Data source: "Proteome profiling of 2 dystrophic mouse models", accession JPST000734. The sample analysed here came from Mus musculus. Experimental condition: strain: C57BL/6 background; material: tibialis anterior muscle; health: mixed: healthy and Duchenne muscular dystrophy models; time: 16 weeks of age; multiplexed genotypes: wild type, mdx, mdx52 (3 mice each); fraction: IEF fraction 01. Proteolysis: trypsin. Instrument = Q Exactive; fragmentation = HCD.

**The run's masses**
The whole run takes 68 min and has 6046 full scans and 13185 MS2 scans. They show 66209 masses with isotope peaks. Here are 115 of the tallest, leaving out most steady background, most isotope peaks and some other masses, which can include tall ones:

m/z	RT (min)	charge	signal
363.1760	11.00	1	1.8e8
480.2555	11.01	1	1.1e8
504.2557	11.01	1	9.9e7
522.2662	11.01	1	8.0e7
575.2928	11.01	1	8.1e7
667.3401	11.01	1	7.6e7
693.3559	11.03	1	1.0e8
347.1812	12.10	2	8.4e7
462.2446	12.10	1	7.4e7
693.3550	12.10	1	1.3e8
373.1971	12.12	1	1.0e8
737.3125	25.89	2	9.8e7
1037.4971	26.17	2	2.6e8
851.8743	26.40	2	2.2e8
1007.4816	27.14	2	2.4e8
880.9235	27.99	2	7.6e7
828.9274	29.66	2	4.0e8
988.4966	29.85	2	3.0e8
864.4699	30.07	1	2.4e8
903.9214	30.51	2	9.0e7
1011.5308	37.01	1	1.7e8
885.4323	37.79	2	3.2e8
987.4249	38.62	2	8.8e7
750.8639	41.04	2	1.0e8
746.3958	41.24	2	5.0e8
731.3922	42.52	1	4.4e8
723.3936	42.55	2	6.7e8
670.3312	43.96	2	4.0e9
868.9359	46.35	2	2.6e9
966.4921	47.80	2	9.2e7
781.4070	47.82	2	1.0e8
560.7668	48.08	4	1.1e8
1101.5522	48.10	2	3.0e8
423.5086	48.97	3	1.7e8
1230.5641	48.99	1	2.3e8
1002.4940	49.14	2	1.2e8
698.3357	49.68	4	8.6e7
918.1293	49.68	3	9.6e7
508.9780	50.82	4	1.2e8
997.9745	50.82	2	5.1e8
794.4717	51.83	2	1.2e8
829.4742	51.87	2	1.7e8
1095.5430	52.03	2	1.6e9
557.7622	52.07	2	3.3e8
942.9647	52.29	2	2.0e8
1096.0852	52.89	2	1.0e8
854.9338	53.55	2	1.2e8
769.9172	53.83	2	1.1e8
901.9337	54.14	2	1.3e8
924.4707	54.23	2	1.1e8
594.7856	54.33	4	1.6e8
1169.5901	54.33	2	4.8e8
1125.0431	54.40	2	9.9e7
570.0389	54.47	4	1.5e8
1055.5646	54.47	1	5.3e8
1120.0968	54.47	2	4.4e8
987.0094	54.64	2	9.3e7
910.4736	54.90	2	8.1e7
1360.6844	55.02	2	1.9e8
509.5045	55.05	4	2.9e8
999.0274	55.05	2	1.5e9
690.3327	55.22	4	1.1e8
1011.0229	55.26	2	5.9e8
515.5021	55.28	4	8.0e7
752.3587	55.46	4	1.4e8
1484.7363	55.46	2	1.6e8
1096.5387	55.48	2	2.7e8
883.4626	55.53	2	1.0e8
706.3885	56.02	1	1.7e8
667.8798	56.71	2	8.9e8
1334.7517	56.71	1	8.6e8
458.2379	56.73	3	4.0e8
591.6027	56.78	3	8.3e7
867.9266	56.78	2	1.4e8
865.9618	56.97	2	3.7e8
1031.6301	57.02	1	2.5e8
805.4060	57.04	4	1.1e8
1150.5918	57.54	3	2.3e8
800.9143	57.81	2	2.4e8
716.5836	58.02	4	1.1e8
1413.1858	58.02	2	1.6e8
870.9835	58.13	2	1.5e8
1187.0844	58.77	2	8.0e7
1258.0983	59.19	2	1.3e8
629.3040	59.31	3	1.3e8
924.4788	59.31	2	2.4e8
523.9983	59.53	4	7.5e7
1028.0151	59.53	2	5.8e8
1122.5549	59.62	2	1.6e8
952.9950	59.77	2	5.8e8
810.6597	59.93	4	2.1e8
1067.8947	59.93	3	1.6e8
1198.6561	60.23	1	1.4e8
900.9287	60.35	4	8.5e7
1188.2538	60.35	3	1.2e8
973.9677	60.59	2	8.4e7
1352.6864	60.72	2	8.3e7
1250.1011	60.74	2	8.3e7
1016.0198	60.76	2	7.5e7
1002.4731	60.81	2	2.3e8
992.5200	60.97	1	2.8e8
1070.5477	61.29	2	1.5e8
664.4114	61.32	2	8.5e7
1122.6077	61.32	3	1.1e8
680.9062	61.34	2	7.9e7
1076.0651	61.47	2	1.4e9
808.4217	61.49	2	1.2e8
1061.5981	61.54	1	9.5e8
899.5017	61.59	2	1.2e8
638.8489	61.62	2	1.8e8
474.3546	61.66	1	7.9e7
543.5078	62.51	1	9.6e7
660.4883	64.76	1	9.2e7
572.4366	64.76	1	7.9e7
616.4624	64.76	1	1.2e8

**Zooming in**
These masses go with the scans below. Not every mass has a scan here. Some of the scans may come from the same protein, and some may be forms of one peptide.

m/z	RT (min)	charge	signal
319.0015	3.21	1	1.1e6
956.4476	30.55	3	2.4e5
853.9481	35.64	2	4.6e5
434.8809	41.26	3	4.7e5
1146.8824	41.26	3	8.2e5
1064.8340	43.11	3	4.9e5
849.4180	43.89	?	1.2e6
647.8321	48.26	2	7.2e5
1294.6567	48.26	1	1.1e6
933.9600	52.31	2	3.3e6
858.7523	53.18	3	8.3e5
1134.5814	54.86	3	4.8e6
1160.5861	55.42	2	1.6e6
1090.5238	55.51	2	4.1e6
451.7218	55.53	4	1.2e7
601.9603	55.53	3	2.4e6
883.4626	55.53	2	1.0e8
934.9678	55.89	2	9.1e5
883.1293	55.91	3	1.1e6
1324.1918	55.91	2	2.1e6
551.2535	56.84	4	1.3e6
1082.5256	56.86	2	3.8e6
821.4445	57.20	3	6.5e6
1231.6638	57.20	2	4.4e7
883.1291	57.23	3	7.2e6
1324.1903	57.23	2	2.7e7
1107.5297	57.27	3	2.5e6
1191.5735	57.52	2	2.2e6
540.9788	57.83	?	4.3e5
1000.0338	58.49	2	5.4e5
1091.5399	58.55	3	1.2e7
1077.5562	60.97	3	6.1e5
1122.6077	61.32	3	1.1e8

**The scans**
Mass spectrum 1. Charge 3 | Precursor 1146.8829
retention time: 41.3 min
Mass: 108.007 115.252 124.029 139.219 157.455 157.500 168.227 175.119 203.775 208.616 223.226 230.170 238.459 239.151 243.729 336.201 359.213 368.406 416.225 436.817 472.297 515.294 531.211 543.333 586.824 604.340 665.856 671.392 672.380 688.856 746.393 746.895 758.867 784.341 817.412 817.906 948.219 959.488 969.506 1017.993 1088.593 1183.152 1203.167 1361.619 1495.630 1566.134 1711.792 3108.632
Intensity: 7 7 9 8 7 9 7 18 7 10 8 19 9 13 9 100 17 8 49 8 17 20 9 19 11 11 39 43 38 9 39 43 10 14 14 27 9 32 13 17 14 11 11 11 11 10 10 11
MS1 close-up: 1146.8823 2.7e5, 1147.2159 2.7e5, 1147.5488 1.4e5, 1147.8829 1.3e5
Rank 1: (+229.16)-ELAEATDTQTDGTGADTSDASSVSLDVRPGSR
Chance of being right: 90%
Runners-up: none
Peak labels: y1 at 175.119; y4++ at 208.616; tag ion at 230.170; y6++ at 336.201; b1 at 359.213; y4 at 416.225; b2 at 472.297; b3 at 543.333; y11++ at 586.824; y13++ at 665.856; y6 at 671.392; b4 at 672.380; y16++ at 817.412; b7 at 959.488; y9-NH3 at 969.506; y21++ at 1017.993

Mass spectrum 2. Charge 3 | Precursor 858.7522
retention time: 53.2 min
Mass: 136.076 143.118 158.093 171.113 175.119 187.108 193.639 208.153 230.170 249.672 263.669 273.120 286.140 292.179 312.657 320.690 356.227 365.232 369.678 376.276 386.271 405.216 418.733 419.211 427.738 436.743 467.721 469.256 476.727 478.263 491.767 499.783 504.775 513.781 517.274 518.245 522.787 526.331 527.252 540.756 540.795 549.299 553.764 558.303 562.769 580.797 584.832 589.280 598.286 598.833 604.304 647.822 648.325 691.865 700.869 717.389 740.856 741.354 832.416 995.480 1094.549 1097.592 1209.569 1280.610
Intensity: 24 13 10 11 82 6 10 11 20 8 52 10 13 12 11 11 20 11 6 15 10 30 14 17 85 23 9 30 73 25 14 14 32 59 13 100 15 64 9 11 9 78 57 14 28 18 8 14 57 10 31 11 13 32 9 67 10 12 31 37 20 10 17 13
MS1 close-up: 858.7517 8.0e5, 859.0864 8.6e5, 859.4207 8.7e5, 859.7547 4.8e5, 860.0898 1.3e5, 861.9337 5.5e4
Rank 1: (+229.16)-RGT(+79.97)GGVDTAAVADVYDISNIDR
Chance of being right: 98%
Runners-up: none
Peak labels: immonium Y at 136.076; int. AV-CO at 143.118; y1-NH3 at 158.093; int. AV at 171.113; y1 at 175.119; b1++ at 193.639; tag ion at 230.170; b3-H3PO4++ at 263.669; y2-NH3 at 273.120; int. VAD at 286.140; b4-H3PO4++ at 292.179; b3++ at 312.657; b5-H3PO4++ at 320.690; b5++ at 369.678; b1 at 386.271; b6++ at 419.211; b7-H3PO4++ at 427.738; b7-H2O++ at 467.721; b7++ at 476.727; b8-H3PO4++ at 478.263; b9-H3PO4++ at 513.781; y4 at 517.274; b8-H2O++ at 518.245; b3-H3PO4 at 526.331; b8++ at 527.252; b10-H3PO4++ at 549.299; b9-H2O++ at 553.764; b9++ at 562.769; b10-H2O++ at 589.280; b10++ at 598.286; b11-H3PO4++ at 598.833; y5 at 604.304; b11++ at 647.822; b11++ iso1 at 648.325; b13-H3PO4++ at 691.865; y6 at 717.389; b13++ at 740.856; b13++ iso1 at 741.354; y7 at 832.416; y8 at 995.480; y9 at 1094.549; b10-H3PO4 at 1097.592; y10 at 1209.569; y11 at 1280.610

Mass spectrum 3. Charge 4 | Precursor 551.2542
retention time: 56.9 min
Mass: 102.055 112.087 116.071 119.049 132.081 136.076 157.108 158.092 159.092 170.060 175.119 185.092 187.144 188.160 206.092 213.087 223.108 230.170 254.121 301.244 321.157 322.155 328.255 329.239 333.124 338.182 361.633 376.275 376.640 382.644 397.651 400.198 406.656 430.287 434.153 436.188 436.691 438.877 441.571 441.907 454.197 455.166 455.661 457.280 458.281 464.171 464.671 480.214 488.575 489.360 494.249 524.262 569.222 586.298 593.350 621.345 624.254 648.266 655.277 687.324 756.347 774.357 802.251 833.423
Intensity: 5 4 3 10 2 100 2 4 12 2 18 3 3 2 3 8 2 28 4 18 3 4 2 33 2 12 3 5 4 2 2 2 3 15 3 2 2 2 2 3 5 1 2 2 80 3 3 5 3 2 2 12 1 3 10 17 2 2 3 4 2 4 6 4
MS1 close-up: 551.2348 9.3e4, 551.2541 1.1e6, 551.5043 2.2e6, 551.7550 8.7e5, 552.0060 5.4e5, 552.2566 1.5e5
Rank 1: (+229.16)-VEYPDLTIDDSYWYR plus a calcium ion in place of two protons (+37.947 Da), site not determined
Chance of being right: 90%
Runners-up: none
Peak labels: immonium E at 102.055; immonium R-NH3 at 112.087; immonium Y at 136.076; y1-H2O at 157.108; y1-NH3 at 158.092; immonium W at 159.092; y1 at 175.119; int. PD-CO at 185.092; int. PD at 213.087; tag ion at 230.170; y3-NH3++ at 254.121; a1 at 301.244; y2-NH3 at 321.157; b1 at 329.239; y2 at 338.182; a2 at 430.287; y6-H2O++ at 455.166; y6-NH3++ at 455.661; b2 at 458.281; y6++ at 464.171; y6++ iso1 at 464.671; y3 at 524.262; y8-H2O++ at 569.222; a3 at 593.350; b3 at 621.345; y4 at 687.324; y5-H2O at 756.347; y5 at 774.357; b5 at 833.423

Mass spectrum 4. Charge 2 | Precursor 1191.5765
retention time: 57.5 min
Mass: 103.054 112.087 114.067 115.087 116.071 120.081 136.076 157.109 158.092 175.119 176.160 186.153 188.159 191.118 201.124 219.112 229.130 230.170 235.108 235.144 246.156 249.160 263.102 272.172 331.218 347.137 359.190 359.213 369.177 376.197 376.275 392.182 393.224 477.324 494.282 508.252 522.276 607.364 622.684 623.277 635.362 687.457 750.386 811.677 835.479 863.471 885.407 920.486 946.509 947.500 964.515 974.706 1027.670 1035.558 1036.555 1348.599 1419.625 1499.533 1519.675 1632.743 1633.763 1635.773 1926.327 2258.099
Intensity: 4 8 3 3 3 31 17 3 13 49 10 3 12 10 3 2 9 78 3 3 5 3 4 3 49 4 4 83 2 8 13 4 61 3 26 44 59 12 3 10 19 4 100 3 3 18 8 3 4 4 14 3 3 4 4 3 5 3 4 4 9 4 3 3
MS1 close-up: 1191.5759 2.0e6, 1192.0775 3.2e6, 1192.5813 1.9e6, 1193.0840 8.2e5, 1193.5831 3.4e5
Rank 1: (+229.16)-EYLDLTASNNFYVDDFAR
Chance of being right: 99%
Runners-up: none
Peak labels: immonium R-NH3 at 112.087; immonium F at 120.081; immonium Y at 136.076; y1-H2O at 157.109; y1-NH3 at 158.092; y1 at 175.119; int. FA-CO at 191.118; int. FA at 219.112; y2-NH3 at 229.130; tag ion at 230.170; int. DF-CO at 235.108; y2 at 246.156; int. DF at 263.102; a1 at 331.218; b1 at 359.213; y3-NH3 at 376.197; int. YLD at 392.182; y3 at 393.224; a2 at 494.282; y4 at 508.252; b2 at 522.276; a3 at 607.364; y5 at 623.277; b3 at 635.362; b4 at 750.386; a5 at 835.479; b5 at 863.471; y7 at 885.407; b6-H2O at 946.509; b6 at 964.515; b7 at 1035.558; b7 iso1 at 1036.555; y13 at 1519.675

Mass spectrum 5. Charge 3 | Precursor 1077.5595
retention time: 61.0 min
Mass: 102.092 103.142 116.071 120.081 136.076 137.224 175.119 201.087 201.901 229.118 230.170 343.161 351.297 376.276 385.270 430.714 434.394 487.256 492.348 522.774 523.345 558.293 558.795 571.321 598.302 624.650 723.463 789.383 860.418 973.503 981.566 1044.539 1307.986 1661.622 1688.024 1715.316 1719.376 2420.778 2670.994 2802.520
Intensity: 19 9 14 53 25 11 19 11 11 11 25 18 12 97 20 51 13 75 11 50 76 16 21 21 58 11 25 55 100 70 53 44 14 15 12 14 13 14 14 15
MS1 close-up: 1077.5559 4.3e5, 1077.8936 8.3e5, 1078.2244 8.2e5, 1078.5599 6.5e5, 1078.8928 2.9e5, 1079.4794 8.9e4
Rank 1: (+229.16)-EETAEALAAGVDIAEFSVGGM(+15.99)DVSLFK(+229.16)
Chance of being right: 90%
Runners-up: none
Peak labels: immonium F at 120.081; int. AE at 201.087; int. DI at 229.118; tag ion at 230.170; int. AGVD at 343.161; y1 at 376.276; y2 at 523.345; y4 at 723.463; b5 at 789.383; b6 at 860.418; b7 at 973.503; b8 at 1044.539

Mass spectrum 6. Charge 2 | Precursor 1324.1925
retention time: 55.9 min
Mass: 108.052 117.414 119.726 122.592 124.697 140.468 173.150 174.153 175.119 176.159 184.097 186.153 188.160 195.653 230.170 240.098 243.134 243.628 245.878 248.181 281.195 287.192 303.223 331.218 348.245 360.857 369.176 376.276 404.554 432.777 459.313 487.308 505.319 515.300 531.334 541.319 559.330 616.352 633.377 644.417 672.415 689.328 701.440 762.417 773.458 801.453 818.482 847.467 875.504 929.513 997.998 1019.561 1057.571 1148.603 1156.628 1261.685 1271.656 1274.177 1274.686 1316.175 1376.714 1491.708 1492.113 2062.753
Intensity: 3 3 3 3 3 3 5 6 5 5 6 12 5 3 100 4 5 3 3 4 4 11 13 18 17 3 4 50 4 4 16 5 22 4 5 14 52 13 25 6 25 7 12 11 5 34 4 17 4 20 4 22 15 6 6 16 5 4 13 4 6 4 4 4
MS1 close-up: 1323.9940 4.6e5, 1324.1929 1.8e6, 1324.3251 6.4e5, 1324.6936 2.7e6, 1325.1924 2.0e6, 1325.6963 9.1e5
Rank 1: (+229.16)-TK(+100.02)LEQQVDDLEGSLEQEK(+229.16)
Chance of being right: 90%
Runners-up: none
Peak labels: tag ion at 230.170; int. LE at 243.134; a1 at 303.223; b1 at 331.218; y1 at 376.276; y2-H2O at 487.308; y2 at 505.319; a2 at 531.334; b2-H2O at 541.319; b2 at 559.330; y3-NH3 at 616.352; y3 at 633.377; a3 at 644.417; b3 at 672.415; y4 at 762.417; a4 at 773.458; b4 at 801.453; y5 at 875.504; b5 at 929.513; y7 at 1019.561; b6 at 1057.571; y8 at 1148.603; y9 at 1261.685; b8 at 1271.656; y10 at 1376.714

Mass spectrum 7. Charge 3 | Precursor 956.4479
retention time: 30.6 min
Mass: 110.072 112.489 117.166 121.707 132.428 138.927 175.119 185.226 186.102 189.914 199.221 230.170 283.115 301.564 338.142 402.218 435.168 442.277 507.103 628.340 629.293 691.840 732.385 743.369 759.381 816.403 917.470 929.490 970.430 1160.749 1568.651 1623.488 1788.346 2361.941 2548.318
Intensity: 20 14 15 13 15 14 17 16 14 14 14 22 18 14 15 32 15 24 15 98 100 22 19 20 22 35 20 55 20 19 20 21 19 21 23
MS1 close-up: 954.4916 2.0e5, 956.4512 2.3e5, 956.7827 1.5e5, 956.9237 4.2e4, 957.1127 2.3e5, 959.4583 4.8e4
Rank 1: (+229.16)-GDTGAQGLP(+15.99)GPP(+15.99)GEDGERGDDGEIGPR
Chance of being right: 35%
Runners-up: another sequence or form (confidence 65%)
Peak labels: y1 at 175.119; tag ion at 230.170; b2 at 402.218; y4 at 442.277; y6 at 628.340; y12++ at 629.293; y7 at 743.369; b6 at 759.381; b7 at 816.403; b8 at 929.490

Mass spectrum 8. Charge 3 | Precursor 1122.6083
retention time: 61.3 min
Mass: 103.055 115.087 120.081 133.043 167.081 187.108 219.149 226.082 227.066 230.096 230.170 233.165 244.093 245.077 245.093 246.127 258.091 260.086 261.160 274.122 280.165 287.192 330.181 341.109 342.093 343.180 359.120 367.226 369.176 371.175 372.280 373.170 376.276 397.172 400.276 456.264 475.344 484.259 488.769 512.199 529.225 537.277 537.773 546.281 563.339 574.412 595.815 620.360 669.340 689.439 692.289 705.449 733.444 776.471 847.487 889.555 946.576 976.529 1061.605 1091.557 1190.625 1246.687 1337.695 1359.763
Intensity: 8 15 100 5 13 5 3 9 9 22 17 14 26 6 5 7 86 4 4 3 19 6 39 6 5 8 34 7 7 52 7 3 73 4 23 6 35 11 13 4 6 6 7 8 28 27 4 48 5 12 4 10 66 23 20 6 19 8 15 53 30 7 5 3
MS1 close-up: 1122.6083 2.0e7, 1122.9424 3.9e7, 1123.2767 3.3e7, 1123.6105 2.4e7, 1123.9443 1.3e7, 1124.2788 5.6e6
Rank 1: (+229.16)-GLYGINEDVFLSVPC(+57.02)ILGQN(+0.98)GISDVVK(+229.16)
Chance of being right: 99%
Runners-up: none
Peak labels: immonium F at 120.081; immonium C(cam) at 133.043; int. SV at 187.108; int. NE-H2O at 226.082; int. ED-H2O at 227.066; int. PC(+57.02)-CO at 230.096; tag ion at 230.170; int. FL-CO at 233.165; int. NE at 244.093; int. ED at 245.077; int. C(+57.02)I-CO at 246.127; int. PC(+57.02) at 258.091; int. FL at 261.160; int. C(+57.02)I at 274.122; b1 at 287.192; int. NED-H2O at 341.109; int. NED at 359.120; int. PC(+57.02)I at 371.175; a2 at 372.280; int. N(+0.98)GIS at 373.170; y1 at 376.276; b2 at 400.276; y2 at 475.344; int. PC(+57.02)IL at 484.259; b3 at 563.339; y3 at 574.412; b4 at 620.360; int. PC(+57.02)ILGQ at 669.340; y4 at 689.439; a5 at 705.449; b5 at 733.444; y5 at 776.471; b6 at 847.487; y6 at 889.555; y7 at 946.576; b7 at 976.529; y8 at 1061.605; b8 at 1091.557; b9 at 1190.625; y10 at 1246.687; b10 at 1337.695; y11 at 1359.763

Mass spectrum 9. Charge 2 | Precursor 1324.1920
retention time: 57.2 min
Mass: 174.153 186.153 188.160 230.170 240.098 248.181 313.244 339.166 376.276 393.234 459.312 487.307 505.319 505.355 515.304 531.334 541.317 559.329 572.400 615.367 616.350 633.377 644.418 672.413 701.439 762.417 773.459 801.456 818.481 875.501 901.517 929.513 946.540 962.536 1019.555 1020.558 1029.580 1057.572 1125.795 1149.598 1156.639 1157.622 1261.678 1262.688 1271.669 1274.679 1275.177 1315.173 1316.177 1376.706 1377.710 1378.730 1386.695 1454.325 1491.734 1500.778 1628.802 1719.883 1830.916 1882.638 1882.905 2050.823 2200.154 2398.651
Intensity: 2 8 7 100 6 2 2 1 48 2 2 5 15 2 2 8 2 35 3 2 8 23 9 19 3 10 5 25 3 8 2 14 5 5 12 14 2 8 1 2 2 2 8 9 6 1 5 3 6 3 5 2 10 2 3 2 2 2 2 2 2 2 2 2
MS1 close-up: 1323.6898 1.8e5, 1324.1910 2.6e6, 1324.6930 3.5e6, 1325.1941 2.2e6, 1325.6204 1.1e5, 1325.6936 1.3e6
Same precursor as scan 6. The peaks in common include scan 6's y1, y2, y3, y4, y5, y7, y9 and y10.
Rank 1: (+229.16)-TK(+100.02)LEQQVDDLEGSLEQEK(+229.16)
Chance of being right: 90%
Runners-up: none
Peak labels: tag ion at 230.170; y1 at 376.276; y2-H2O at 487.307; y2 at 505.319; a2 at 531.334; b2-H2O at 541.317; b2 at 559.329; y3-H2O at 615.367; y3-NH3 at 616.350; y3 at 633.377; a3 at 644.418; b3 at 672.413; y4 at 762.417; a4 at 773.459; b4 at 801.456; y5 at 875.501; a5 at 901.517; b5 at 929.513; y6 at 962.536; y7 at 1019.555; y7 iso1 at 1020.558; a6 at 1029.580; b6 at 1057.572; b7 at 1156.639; y9 at 1261.678; y9 iso1 at 1262.688; b8 at 1271.669; precursor-H2O++ at 1315.173; y10 at 1376.706; b9 at 1386.695; y11 at 1491.734

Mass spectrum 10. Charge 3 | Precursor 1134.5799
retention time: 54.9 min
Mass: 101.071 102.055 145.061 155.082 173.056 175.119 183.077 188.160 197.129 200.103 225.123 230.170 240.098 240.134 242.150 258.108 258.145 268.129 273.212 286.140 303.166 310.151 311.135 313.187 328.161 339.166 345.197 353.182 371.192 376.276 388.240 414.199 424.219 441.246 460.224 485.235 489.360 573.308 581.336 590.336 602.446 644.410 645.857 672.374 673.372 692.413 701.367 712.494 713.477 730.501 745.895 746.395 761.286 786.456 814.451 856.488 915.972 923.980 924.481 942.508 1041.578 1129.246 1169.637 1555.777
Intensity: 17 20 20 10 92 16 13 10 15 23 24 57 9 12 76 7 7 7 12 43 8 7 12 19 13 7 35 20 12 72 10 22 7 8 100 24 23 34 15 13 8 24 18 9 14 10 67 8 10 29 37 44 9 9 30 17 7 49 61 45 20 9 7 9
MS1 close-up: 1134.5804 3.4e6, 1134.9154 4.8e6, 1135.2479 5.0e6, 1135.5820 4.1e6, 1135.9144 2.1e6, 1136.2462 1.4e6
Rank 1: (+229.16)-N(+0.98)DLQLQVQAEADGLADAEERC(+57.02)DQLIK(+229.16)
Chance of being right: 99%
Runners-up: none
Peak labels: immonium Q at 101.071; immonium E at 102.055; int. DG-CO at 145.061; int. DG at 173.056; int. QA at 200.103; tag ion at 230.170; int. LQ at 242.150; int. ADA at 258.108; int. DGL at 286.140; b1 at 345.197; int. LADA at 371.192; y1 at 376.276; b2 at 460.224; y2 at 489.360; b3 at 573.308; y7++ at 581.336; y3 at 602.446; y8++ at 645.857; a4 at 673.372; b4 at 701.367; y4-H2O at 712.494; y4-NH3 at 713.477; y4 at 730.501; y10++ at 745.895; y10++ iso1 at 746.395; a5 at 786.456; b5 at 814.451; y14++ at 923.980; y14++ iso1 at 924.481; b6 at 942.508; b7 at 1041.578; b8 at 1169.637; b12 at 1555.777

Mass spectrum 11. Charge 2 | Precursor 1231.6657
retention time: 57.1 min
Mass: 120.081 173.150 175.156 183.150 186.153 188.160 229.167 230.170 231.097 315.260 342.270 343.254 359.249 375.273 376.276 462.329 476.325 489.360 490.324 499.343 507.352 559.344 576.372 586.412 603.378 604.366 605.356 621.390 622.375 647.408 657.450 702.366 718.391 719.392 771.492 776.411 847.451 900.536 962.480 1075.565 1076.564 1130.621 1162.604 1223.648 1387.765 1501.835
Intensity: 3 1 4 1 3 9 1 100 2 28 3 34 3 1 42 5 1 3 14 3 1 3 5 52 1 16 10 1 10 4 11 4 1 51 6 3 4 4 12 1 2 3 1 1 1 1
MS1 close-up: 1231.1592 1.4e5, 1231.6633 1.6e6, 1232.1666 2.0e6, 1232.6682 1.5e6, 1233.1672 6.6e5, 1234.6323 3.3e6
Rank 1: (+229.16)-IFNN(+0.98)GADLSGITEENAPLK(+229.16)
Chance of being right: 98%
Runners-up: none
Peak labels: immonium F at 120.081; tag ion at 230.170; int. TE at 231.097; a1 at 315.260; b1 at 343.254; y1-NH3 at 359.249; y1 at 376.276; a2 at 462.329; y2 at 489.360; b2 at 490.324; a3 at 576.372; y3 at 586.412; b3 at 604.366; y4 at 657.450; b4-NH3 at 702.366; b4 at 719.392; y5 at 771.492; b5 at 776.411; b6 at 847.451; y6 at 900.536; b7 at 962.480; b8 at 1075.565; y8 at 1130.621; b9 at 1162.604; y11 at 1387.765

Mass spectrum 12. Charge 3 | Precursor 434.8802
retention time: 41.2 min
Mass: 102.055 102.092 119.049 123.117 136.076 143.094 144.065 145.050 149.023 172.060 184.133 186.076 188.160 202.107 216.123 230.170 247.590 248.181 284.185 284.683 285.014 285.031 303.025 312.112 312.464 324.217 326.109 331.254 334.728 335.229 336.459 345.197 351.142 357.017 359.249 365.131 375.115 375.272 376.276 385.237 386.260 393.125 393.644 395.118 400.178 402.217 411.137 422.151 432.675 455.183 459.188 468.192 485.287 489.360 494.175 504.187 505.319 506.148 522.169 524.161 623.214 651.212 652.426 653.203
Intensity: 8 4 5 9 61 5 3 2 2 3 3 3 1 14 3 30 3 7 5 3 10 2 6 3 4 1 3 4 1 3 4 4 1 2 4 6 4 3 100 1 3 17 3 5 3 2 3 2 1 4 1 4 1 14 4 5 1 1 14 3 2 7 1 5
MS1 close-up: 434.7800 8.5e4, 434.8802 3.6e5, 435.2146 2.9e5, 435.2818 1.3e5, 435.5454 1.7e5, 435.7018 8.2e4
Rank 1: no reliable match

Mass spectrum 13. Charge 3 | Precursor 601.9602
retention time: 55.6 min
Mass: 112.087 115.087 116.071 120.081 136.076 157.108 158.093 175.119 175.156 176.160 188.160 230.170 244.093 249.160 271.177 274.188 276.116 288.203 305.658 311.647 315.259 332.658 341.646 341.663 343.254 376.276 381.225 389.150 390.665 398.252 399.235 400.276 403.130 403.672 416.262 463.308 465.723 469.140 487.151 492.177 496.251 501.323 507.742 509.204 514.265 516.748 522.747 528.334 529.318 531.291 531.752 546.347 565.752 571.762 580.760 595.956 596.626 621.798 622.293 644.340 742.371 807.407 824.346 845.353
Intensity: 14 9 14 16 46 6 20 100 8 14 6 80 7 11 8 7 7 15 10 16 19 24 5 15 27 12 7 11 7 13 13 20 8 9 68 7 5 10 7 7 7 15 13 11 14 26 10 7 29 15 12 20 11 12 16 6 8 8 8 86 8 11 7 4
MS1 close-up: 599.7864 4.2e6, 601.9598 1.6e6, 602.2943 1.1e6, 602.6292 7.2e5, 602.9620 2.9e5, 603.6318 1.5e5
Rank 1: (+229.16)-IGEDYISDLDQLR and a calcium ion in place of two protons (+37.947 Da), position not fixed by the fragments
Chance of being right: 90%
Runners-up: none
Peak labels: immonium R-NH3 at 112.087; immonium Y at 136.076; y1-H2O at 157.108; y1-NH3 at 158.093; y1 at 175.119; tag ion at 230.170; int. DQ at 244.093; y2-NH3 at 271.177; y2 at 288.203; a1 at 315.259; b1 at 343.254; y6-NH3++ at 390.665; y3-H2O at 398.252; y3-NH3 at 399.235; b2 at 400.276; y3 at 416.262; a3 at 501.323; y4-NH3 at 514.265; b3 at 529.318; y4 at 531.291; y9-H2O++ at 571.762; precursor-H2O+++ at 595.956; b4 at 644.340; b5 at 807.407

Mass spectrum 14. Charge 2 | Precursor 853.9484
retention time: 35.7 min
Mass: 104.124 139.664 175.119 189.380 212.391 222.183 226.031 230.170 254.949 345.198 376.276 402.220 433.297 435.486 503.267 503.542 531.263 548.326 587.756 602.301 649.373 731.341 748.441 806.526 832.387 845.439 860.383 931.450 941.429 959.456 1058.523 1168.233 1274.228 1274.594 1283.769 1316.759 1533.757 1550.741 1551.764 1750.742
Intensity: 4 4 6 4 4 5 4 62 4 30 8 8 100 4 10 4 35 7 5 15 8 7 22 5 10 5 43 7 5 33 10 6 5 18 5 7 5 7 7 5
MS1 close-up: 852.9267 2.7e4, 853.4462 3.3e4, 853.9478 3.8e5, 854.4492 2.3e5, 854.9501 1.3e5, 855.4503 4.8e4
Rank 1: (+229.16)-DGEAEEVVTN(+0.98)GK(+229.16)
Chance of being right: 99%
Runners-up: none
Peak labels: tag ion at 230.170; b1 at 345.198; y1 at 376.276; b2 at 402.220; y2 at 433.297; a3 at 503.267; b3 at 531.263; y3 at 548.326; b4 at 602.301; y4 at 649.373; b5 at 731.341; y5 at 748.441; a6 at 832.387; precursor-NH3++ at 845.439; b6 at 860.383; b7 at 959.456; b8 at 1058.523; b10 at 1274.594

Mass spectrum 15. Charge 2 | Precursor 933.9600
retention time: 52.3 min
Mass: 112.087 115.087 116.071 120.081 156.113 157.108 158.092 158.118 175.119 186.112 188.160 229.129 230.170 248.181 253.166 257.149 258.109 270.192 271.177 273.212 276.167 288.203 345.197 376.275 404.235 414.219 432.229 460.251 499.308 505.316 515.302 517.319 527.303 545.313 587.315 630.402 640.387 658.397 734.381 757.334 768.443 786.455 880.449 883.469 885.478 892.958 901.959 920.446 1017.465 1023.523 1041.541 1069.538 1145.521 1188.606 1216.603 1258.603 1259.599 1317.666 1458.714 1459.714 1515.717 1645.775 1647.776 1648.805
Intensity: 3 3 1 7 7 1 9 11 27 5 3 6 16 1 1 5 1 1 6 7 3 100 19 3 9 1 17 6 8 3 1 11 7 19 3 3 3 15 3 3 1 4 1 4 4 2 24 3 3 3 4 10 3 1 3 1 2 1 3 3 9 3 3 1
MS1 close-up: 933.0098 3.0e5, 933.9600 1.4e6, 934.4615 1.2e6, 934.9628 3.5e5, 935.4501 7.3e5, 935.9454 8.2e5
Rank 1: (+229.16)-DSLLQD(-18.01)GEFTM(+15.99)DLR
Chance of being right: 90%
Runners-up: none
Peak labels: immonium R-NH3 at 112.087; immonium F at 120.081; y1-H2O at 157.108; y1-NH3 at 158.092; y1 at 175.119; tag ion at 230.170; y2-H2O at 270.192; y2-NH3 at 271.177; y2 at 288.203; b1 at 345.197; a2 at 404.235; b2-H2O at 414.219; b2 at 432.229; a3 at 517.319; b3-H2O at 527.303; b3 at 545.313; y5-CH4SO at 587.315; a4 at 630.402; b4-H2O at 640.387; b4 at 658.397; y6-CH4SO at 734.381; b5-H2O at 768.443; b5 at 786.455; b6 at 883.469; precursor-CH4SO++ at 901.959; y8-CH4SO at 920.446; y9-CH4SO at 1017.465; a8 at 1041.541; b8 at 1069.538; y10-CH4SO at 1145.521; a9 at 1188.606; b9 at 1216.603; y11-CH4SO at 1258.603; y13-CH4SO at 1458.714; y13-CH4SO iso1 at 1459.714; b12-CH4SO at 1515.717

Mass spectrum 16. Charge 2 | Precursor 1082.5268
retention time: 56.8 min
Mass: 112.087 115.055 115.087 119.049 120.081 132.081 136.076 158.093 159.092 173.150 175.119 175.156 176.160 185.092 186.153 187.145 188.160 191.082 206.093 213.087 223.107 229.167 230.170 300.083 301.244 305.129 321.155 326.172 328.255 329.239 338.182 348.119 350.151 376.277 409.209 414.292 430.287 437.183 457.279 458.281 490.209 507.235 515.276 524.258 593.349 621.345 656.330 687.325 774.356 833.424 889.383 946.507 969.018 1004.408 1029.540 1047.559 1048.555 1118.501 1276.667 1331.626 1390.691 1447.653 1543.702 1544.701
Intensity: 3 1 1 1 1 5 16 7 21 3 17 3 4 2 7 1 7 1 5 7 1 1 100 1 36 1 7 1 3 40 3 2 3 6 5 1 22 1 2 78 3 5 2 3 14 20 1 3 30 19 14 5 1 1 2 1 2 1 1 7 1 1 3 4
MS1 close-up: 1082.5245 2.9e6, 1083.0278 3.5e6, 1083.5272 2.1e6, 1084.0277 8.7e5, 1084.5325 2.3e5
Relative to scan 3, the neutral mass is about 37.95 Da lighter. Recurring here: scan 3's b2, b3, b5, y1, y2, y3, y4 and y5.
Rank 1: (+229.16)-VEYPDLTIDDSYWYR
Chance of being right: 99%
Runners-up: none
Peak labels: immonium R-NH3 at 112.087; immonium Y at 136.076; y1-NH3 at 158.093; immonium W at 159.092; y1 at 175.119; int. PD-CO at 185.092; int. PD at 213.087; tag ion at 230.170; a1 at 301.244; y2-NH3 at 321.155; int. PDL at 326.172; b1 at 329.239; y2 at 338.182; int. YW at 350.151; a2 at 430.287; int. SYW at 437.183; b2 at 458.281; y3-NH3 at 507.235; y3 at 524.258; a3 at 593.349; b3 at 621.345; y4 at 687.325; y5 at 774.356; b5 at 833.424; y6 at 889.383; b6 at 946.507; y7 at 1004.408; b7-H2O at 1029.540; b7 at 1047.559; b7 iso1 at 1048.555; y10 at 1331.626; b10 at 1390.691; y12 at 1543.702; y12 iso1 at 1544.701

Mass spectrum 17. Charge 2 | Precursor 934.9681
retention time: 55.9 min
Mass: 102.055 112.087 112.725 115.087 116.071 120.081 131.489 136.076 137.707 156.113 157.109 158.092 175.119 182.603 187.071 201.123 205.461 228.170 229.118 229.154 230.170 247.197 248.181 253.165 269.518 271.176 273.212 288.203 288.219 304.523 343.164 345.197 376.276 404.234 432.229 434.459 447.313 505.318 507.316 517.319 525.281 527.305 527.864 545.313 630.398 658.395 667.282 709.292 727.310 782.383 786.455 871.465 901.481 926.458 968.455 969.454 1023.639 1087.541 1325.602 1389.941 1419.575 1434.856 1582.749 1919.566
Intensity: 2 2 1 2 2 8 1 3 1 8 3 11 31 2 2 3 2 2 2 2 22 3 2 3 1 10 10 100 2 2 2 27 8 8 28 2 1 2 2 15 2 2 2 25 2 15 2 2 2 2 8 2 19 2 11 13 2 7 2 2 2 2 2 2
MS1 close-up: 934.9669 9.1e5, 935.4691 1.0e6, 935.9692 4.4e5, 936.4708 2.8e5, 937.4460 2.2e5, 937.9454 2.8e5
Relative to scan 15, this peptide measures about 2.02 Da heavier. The peaks in common include scan 15's b1, b2, b3, b4, b5, y1 and y2.
Rank 1: (+229.16)-DSLLQDGEFTMDLR
Chance of being right: 99%
Runners-up: none
Peak labels: immonium E at 102.055; immonium R-NH3 at 112.087; immonium F at 120.081; y1-H2O at 157.109; y1-NH3 at 158.092; y1 at 175.119; int. GE at 187.071; int. SL at 201.123; int. DL at 229.118; tag ion at 230.170; y2-NH3 at 271.176; y2 at 288.203; b1 at 345.197; a2 at 404.234; b2 at 432.229; a3 at 517.319; b3-H2O at 527.305; b3 at 545.313; a4 at 630.398; b4 at 658.395; y6 at 782.383; b5 at 786.455; b6 at 901.481; precursor-NH3++ at 926.458; y8 at 968.455; y8 iso1 at 969.454; b8 at 1087.541

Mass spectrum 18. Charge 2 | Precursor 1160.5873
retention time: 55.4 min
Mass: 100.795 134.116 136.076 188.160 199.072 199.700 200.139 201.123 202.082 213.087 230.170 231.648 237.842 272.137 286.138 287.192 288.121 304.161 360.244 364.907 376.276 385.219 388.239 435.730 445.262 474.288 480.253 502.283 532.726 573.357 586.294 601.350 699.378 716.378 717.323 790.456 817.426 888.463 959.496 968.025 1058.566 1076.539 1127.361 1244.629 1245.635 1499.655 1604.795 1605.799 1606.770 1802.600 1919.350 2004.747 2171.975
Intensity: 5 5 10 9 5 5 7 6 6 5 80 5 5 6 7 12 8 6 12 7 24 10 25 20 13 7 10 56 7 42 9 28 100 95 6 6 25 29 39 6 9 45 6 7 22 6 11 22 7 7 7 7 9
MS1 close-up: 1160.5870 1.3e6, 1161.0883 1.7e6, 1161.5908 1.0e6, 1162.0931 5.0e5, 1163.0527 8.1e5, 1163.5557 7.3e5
Rank 1: (+229.16)-GTGGVDTAAVADVYDISNID(-18.01)R
Chance of being right: 80%
Runners-up: another sequence or form (confidence 20%)
Peak labels: immonium Y at 136.076; int. IS at 201.123; int. SN at 202.082; tag ion at 230.170; y2 at 272.137; int. VAD at 286.138; b1 at 287.192; int. DTA at 288.121; a2 at 360.244; y3 at 385.219; b2 at 388.239; b3 at 445.262; a4 at 474.288; b4 at 502.283; a5 at 573.357; y5 at 586.294; b5 at 601.350; y6 at 699.378; b6 at 716.378; b7 at 817.426; b8 at 888.463; b9 at 959.496; b10 at 1058.566; y9 at 1076.539; b12 at 1244.629; y15 at 1604.795

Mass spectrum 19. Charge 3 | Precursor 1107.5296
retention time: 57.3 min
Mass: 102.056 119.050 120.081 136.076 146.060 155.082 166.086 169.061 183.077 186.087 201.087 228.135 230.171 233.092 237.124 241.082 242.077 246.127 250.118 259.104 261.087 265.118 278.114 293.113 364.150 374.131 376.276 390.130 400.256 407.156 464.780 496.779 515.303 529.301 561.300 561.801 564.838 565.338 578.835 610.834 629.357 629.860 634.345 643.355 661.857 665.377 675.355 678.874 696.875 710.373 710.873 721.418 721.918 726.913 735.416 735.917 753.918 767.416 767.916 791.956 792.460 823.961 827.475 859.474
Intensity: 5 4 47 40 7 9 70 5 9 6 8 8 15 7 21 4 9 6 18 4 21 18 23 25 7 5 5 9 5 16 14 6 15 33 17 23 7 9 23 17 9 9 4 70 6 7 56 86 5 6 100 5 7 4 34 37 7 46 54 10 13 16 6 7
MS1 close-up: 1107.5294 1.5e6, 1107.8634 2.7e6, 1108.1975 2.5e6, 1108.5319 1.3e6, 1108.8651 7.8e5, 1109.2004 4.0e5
Rank 1: (+229.16)-M(+15.99)K(+229.16)EEEVEALLAGQEDSNGC(+57.02)INYEAF
Chance of being right: 90%
Runners-up: none
Peak labels: immonium E at 102.056; immonium F at 120.081; immonium Y at 136.076; y1 at 166.086; tag ion at 230.171; y2 at 237.124; int. SNG at 259.104; int. YEA at 364.150; int. DSNG at 374.131; int. NYE at 407.156; b4++ at 496.779; b5++ at 561.300; b5++ iso1 at 561.801; b6++ at 610.834; b7++ at 675.355; b8++ at 710.873; b9++ at 767.416; b9++ iso1 at 767.916; b10++ at 823.961; b11++ at 859.474

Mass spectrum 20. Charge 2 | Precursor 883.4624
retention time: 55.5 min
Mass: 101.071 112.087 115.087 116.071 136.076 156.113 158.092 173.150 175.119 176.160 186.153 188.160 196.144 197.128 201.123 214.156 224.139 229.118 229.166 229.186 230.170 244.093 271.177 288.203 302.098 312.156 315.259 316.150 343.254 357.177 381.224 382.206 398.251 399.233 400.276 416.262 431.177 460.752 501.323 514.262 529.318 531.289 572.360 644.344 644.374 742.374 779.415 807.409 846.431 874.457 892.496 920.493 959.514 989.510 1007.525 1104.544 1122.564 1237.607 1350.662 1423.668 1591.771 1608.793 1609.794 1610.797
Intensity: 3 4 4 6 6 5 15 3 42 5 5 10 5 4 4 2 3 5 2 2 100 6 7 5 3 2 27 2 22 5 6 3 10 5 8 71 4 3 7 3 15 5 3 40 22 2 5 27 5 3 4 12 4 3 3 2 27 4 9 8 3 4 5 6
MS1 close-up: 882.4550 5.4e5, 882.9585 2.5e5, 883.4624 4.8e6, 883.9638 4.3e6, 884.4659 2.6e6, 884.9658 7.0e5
Relative to scan 13, the neutral mass is about 37.95 Da lighter. Recurring here: scan 13's b2, b3, b4, b5, y1, y2, y3 and y4.
Rank 1: (+229.16)-IGEDYISDLDQLR
Chance of being right: 99%
Runners-up: none
Peak labels: immonium Q at 101.071; immonium R-NH3 at 112.087; immonium Y at 136.076; y1-NH3 at 158.092; y1 at 175.119; int. IS at 201.123; int. DL at 229.118; tag ion at 230.170; int. DQ at 244.093; y2-NH3 at 271.177; y2 at 288.203; int. GED at 302.098; a1 at 315.259; int. ISD at 316.150; b1 at 343.254; int. LDQ at 357.177; y3-H2O at 398.251; y3-NH3 at 399.233; b2 at 400.276; y3 at 416.262; int. SDLD at 431.177; a3 at 501.323; y4-NH3 at 514.262; b3 at 529.318; y4 at 531.289; b4 at 644.344; y5 at 644.374; y6-NH3 at 742.374; a5 at 779.415; b5 at 807.409; y7 at 846.431; precursor-H2O++ at 874.457; a6 at 892.496; b6 at 920.493; y8 at 959.514; b7-H2O at 989.510; b7 at 1007.525; b8-H2O at 1104.544; y10 at 1237.607; b10 at 1350.662; y12 at 1423.668

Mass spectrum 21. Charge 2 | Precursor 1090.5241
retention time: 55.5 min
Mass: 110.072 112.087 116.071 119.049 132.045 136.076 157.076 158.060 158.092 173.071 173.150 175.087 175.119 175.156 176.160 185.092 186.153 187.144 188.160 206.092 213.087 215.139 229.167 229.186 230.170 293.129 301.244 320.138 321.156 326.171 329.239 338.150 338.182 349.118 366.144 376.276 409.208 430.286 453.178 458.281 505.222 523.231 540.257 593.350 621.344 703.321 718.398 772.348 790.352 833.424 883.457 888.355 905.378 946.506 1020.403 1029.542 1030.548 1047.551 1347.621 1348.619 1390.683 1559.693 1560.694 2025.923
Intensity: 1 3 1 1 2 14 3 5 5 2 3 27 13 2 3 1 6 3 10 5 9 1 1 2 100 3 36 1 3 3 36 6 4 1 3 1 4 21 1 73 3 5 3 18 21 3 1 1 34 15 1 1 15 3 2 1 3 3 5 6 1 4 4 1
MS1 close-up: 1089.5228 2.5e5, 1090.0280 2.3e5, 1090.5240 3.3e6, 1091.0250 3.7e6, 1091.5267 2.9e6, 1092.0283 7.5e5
Against scan 16, the neutral mass is about 15.99 Da heavier. Recurring here: that scan's b2, b3, b5, b6, b7, b10, y1 and y2. Shifted by that mass: scan 16's y3 to 540.257, y4 to 703.321, y5 to 790.352, y6 to 905.378, y7 to 1020.403.
Rank 1: (+229.16)-VEYPDLTIDDSYW(+15.99)YR
Chance of being right: 90%
Runners-up: none
Peak labels: immonium R-NH3 at 112.087; immonium Y at 136.076; y1-NH3 at 158.092; y1 at 175.119; int. PD-CO at 185.092; int. LT-CO at 187.144; int. PD at 213.087; int. LT at 215.139; tag ion at 230.170; a1 at 301.244; y2-NH3 at 321.156; int. PDL at 326.171; b1 at 329.239; int. YW(+15.99)-CO at 338.150; y2 at 338.182; int. YW(+15.99) at 366.144; a2 at 430.286; int. SYW(+15.99) at 453.178; b2 at 458.281; y3-NH3 at 523.231; y3 at 540.257; a3 at 593.350; b3 at 621.344; y4 at 703.321; b4 at 718.398; y5-H2O at 772.348; y5 at 790.352; b5 at 833.424; y6-NH3 at 888.355; y6 at 905.378; b6 at 946.506; y7 at 1020.403; b7-H2O at 1029.542; b7 at 1047.551; y10 at 1347.621; y10 iso1 at 1348.619; b10 at 1390.683; y12 at 1559.693; y12 iso1 at 1560.694

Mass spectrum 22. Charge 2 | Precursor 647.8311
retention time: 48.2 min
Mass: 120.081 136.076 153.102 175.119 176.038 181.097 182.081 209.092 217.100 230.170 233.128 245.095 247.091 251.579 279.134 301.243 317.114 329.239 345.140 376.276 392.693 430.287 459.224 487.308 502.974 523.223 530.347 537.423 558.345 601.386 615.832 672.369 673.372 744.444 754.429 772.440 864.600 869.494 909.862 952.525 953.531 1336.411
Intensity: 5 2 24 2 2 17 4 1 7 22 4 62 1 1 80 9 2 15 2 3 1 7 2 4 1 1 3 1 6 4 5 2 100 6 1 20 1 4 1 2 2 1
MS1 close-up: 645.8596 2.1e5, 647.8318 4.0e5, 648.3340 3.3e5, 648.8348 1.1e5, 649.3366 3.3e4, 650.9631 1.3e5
Rank 1: (+229.16)-VTGADVPM(+15.99)PY
Chance of being right: 98%
Runners-up: none
Peak labels: immonium Y at 136.076; y1 at 182.081; int. PM(+15.99)-CO at 217.100; tag ion at 230.170; int. PM(+15.99) at 245.095; y2 at 279.134; a1 at 301.243; b1 at 329.239; int. TGAD at 345.140; b2 at 430.287; y4-CH4SO at 459.224; b3 at 487.308; y4 at 523.223; a4 at 530.347; b4 at 558.345; precursor-CH4SO++ at 615.832; b5 at 673.372; a6 at 744.444; b6-H2O at 754.429; b6 at 772.440; b7 at 869.494; b8-CH4SO at 952.525; b8-CH4SO iso1 at 953.531

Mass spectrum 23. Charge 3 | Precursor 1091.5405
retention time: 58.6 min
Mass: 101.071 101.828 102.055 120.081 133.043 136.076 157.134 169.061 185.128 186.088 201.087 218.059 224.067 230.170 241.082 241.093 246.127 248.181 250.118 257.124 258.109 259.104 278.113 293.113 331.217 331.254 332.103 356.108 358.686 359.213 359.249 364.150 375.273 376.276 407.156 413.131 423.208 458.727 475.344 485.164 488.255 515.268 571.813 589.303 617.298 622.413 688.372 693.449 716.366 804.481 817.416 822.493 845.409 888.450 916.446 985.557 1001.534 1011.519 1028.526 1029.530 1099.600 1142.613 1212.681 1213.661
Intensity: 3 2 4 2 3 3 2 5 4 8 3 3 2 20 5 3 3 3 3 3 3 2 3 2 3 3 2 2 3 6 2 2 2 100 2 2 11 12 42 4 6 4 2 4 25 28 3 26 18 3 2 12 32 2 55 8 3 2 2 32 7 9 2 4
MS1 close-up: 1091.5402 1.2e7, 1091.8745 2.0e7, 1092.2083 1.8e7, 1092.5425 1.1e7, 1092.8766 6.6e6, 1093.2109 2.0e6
Rank 1: (+229.16)-EEEVEALLAGQEDSNGC(+57.02)INYEAFVK(+229.16)
Chance of being right: 99%
Runners-up: none
Peak labels: immonium Q at 101.071; immonium E at 102.055; immonium F at 120.081; immonium C(cam) at 133.043; immonium Y at 136.076; int. AL-CO at 157.134; int. AL at 185.128; int. GQ at 186.088; int. EA at 201.087; int. GC(+57.02) at 218.059; tag ion at 230.170; int. SNG-H2O at 241.093; int. NY-CO at 250.118; int. AGQ at 257.124; int. QE at 258.109; int. SNG at 259.104; int. NY at 278.113; int. YE at 293.113; a1 at 331.217; int. NGC(+57.02) at 332.103; b1 at 359.213; y1-NH3 at 359.249; int. YEA at 364.150; y1 at 376.276; int. NYE at 407.156; y2 at 475.344; b2 at 488.255; a3 at 589.303; b3 at 617.298; y3 at 622.413; a4 at 688.372; y4 at 693.449; b4 at 716.366; y5-H2O at 804.481; a5 at 817.416; y5 at 822.493; b5 at 845.409; a6 at 888.450; b6 at 916.446; y6 at 985.557; a7 at 1001.534; b7-H2O at 1011.519; b7 at 1029.530; y7 at 1099.600; b8 at 1142.613; y8 at 1212.681; b9 at 1213.661

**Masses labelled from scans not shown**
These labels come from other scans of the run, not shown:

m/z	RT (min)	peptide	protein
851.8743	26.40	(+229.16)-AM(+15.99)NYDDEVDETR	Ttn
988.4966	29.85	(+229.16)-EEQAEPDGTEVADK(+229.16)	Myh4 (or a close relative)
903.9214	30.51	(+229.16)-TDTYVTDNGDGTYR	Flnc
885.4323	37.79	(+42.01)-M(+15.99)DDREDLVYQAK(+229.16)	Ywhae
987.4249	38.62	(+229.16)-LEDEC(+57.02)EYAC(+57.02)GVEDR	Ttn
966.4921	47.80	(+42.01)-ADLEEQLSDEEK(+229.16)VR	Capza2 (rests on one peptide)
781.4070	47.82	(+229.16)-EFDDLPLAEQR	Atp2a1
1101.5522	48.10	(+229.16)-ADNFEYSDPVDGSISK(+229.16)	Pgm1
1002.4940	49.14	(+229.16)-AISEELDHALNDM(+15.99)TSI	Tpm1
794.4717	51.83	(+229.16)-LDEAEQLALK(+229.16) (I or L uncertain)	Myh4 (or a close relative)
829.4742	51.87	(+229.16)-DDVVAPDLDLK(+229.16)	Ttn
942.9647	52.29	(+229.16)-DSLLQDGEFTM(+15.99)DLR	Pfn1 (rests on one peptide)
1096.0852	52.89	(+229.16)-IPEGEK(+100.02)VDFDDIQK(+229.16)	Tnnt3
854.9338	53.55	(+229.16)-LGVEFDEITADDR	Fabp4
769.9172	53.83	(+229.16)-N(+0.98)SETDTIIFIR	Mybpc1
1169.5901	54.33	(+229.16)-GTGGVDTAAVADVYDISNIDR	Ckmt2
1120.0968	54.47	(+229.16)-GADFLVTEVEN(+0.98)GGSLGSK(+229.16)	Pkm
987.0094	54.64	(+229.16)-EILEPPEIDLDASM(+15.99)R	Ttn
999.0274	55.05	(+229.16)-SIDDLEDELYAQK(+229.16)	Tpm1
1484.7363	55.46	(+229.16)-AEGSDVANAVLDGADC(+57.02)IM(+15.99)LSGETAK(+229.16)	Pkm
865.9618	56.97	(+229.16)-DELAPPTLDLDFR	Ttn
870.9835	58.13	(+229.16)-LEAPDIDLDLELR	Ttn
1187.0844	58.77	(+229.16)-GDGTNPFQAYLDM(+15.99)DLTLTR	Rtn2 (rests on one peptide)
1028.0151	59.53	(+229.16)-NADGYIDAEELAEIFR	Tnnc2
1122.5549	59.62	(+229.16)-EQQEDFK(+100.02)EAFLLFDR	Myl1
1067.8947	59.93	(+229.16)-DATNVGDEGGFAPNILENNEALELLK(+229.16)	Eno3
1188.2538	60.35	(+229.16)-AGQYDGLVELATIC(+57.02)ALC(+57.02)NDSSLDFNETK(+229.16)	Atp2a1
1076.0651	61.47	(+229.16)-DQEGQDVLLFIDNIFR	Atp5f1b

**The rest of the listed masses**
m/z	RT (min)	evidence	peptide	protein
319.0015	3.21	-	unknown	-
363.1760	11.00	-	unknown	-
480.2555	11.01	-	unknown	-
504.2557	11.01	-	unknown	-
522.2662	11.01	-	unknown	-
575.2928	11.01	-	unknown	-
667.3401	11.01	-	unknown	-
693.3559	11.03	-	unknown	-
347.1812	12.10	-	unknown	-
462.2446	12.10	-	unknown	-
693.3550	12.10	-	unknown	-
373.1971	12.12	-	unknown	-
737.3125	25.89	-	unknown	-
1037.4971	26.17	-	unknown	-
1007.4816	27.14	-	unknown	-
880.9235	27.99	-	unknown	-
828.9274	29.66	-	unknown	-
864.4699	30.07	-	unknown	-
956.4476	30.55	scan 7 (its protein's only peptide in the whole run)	(+229.16)-GDTGAQGLP(+15.99)GPP(+15.99)GEDGERGDDGEIGPR (only a guess)	Col11a2, if the peptide is right (rests on one peptide)
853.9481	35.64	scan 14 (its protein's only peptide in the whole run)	(+229.16)-DGEAEEVVTN(+0.98)GK(+229.16)	Padi2 (rests on one peptide)
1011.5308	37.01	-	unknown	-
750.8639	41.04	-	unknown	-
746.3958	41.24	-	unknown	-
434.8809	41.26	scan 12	unknown	-
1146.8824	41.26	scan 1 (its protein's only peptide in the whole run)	(+229.16)-ELAEATDTQTDGTGADTSDASSVSLDVRPGSR	Tex264 (rests on one peptide)
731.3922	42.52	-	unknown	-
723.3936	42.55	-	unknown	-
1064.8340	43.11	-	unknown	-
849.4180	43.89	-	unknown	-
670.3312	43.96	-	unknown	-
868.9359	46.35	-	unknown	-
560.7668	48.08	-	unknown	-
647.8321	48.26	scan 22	(+229.16)-VTGADVPM(+15.99)PY	Pdhb
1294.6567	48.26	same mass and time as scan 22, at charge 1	(+229.16)-VTGADVPM(+15.99)PY	Pdhb
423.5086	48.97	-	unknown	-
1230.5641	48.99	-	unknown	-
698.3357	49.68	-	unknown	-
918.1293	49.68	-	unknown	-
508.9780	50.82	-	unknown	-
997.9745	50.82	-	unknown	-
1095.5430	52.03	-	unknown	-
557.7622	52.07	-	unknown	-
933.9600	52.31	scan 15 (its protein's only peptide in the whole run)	(+229.16)-DSLLQD(-18.01)GEFTM(+15.99)DLR	Pfn1 (rests on one peptide)
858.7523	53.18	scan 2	(+229.16)-RGT(+79.97)GGVDTAAVADVYDISNIDR	Ckmt2
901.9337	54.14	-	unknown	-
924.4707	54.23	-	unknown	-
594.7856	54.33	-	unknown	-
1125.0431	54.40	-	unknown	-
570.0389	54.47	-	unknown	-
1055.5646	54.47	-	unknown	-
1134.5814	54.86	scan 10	(+229.16)-N(+0.98)DLQLQVQAEADGLADAEERC(+57.02)DQLIK(+229.16)	Myh4
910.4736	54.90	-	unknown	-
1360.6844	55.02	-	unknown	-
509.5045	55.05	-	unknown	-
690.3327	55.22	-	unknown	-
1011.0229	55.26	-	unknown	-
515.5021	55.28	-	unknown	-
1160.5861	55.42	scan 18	(+229.16)-GTGGVDTAAVADVYDISNID(-18.01)R (uncertain)	Ckmt2, if the peptide is right
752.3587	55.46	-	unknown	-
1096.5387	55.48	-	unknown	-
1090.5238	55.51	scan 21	(+229.16)-VEYPDLTIDDSYW(+15.99)YR	Lama2
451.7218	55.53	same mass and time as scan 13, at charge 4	(+229.16)-IGEDYISDLDQLR with a calcium ion in place of two protons (+37.947 Da) (unlocalised)	Pygm
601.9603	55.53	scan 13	(+229.16)-IGEDYISDLDQLR plus a calcium ion in place of two protons (+37.947 Da), site not determined	Pygm
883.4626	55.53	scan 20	(+229.16)-IGEDYISDLDQLR	Pygm
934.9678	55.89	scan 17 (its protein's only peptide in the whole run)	(+229.16)-DSLLQDGEFTMDLR	Pfn1 (rests on one peptide)
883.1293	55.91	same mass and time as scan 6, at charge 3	(+229.16)-TK(+100.02)LEQQVDDLEGSLEQEK(+229.16)	Myh4 (or a close relative)
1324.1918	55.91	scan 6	(+229.16)-TK(+100.02)LEQQVDDLEGSLEQEK(+229.16)	Myh4 (or a close relative)
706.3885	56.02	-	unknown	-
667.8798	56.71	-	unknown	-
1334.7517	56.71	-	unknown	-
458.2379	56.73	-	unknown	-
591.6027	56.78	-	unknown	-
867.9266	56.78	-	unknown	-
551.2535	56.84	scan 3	(+229.16)-VEYPDLTIDDSYWYR with a calcium ion in place of two protons (+37.947 Da) (unlocalised)	Lama2
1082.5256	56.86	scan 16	(+229.16)-VEYPDLTIDDSYWYR	Lama2
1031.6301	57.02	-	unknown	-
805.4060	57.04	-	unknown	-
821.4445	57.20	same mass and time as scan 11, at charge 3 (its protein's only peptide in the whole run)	(+229.16)-IFNN(+0.98)GADLSGITEENAPLK(+229.16)	Serpina1a (or a close relative) (rests on one peptide)
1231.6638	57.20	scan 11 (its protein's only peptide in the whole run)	(+229.16)-IFNN(+0.98)GADLSGITEENAPLK(+229.16)	Serpina1a (or a close relative) (rests on one peptide)
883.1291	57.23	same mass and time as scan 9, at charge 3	(+229.16)-TK(+100.02)LEQQVDDLEGSLEQEK(+229.16)	Myh4 (or a close relative)
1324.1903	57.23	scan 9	(+229.16)-TK(+100.02)LEQQVDDLEGSLEQEK(+229.16)	Myh4 (or a close relative)
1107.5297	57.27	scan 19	(+229.16)-M(+15.99)K(+229.16)EEEVEALLAGQEDSNGC(+57.02)INYEAF	Myl1
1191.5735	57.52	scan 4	(+229.16)-EYLDLTASNNFYVDDFAR	Uggt1
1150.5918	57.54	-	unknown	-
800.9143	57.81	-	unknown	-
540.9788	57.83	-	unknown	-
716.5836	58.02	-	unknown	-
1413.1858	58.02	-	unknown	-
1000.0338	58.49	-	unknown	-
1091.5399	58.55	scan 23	(+229.16)-EEEVEALLAGQEDSNGC(+57.02)INYEAFVK(+229.16)	Myl1
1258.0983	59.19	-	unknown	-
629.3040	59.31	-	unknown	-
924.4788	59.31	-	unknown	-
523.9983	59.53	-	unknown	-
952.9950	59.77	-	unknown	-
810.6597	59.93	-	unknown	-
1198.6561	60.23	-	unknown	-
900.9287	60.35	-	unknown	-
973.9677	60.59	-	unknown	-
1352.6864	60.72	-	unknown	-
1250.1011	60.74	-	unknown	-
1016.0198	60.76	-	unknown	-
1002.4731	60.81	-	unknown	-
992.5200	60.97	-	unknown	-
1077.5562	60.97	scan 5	(+229.16)-EETAEALAAGVDIAEFSVGGM(+15.99)DVSLFK(+229.16)	Uggt1
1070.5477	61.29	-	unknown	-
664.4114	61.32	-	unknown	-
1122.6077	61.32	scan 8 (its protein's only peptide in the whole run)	(+229.16)-GLYGINEDVFLSVPC(+57.02)ILGQN(+0.98)GISDVVK(+229.16)	Ldha (rests on one peptide)
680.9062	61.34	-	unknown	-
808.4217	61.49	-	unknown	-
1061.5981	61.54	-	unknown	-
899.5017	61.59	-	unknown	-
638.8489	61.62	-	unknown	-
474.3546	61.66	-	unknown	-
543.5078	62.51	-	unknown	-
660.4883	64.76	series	likely a PEG-type polymer or detergent, one of a series with steps of C2H4O	-
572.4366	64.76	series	likely a PEG-type polymer or detergent, one of a series with steps of C2H4O	-
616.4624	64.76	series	likely a PEG-type polymer or detergent, one of a series with steps of C2H4O	-

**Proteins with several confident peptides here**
- Scans 4 and 5: 2 peptides of UDP-glucose:glycoprotein glucosyltransferase 1 (Uggt1, Q6P5E4). These scans cover residues 705-722 and 836-862 of its 1551 residues.
- Scans 6, 9 and 10: 2 peptides of Myosin-4 (Myh4, Q5SX39). These scans cover residues 889-914 and 1029-1046 of its 1939 residues. 1 of the peptides could also come from a close relative.
- Scans 19 and 23: 2 peptides of Myosin light chain 1/3, skeletal muscle isoform (Myl1, P05977). These scans cover residues 157-183 of its 188 residues.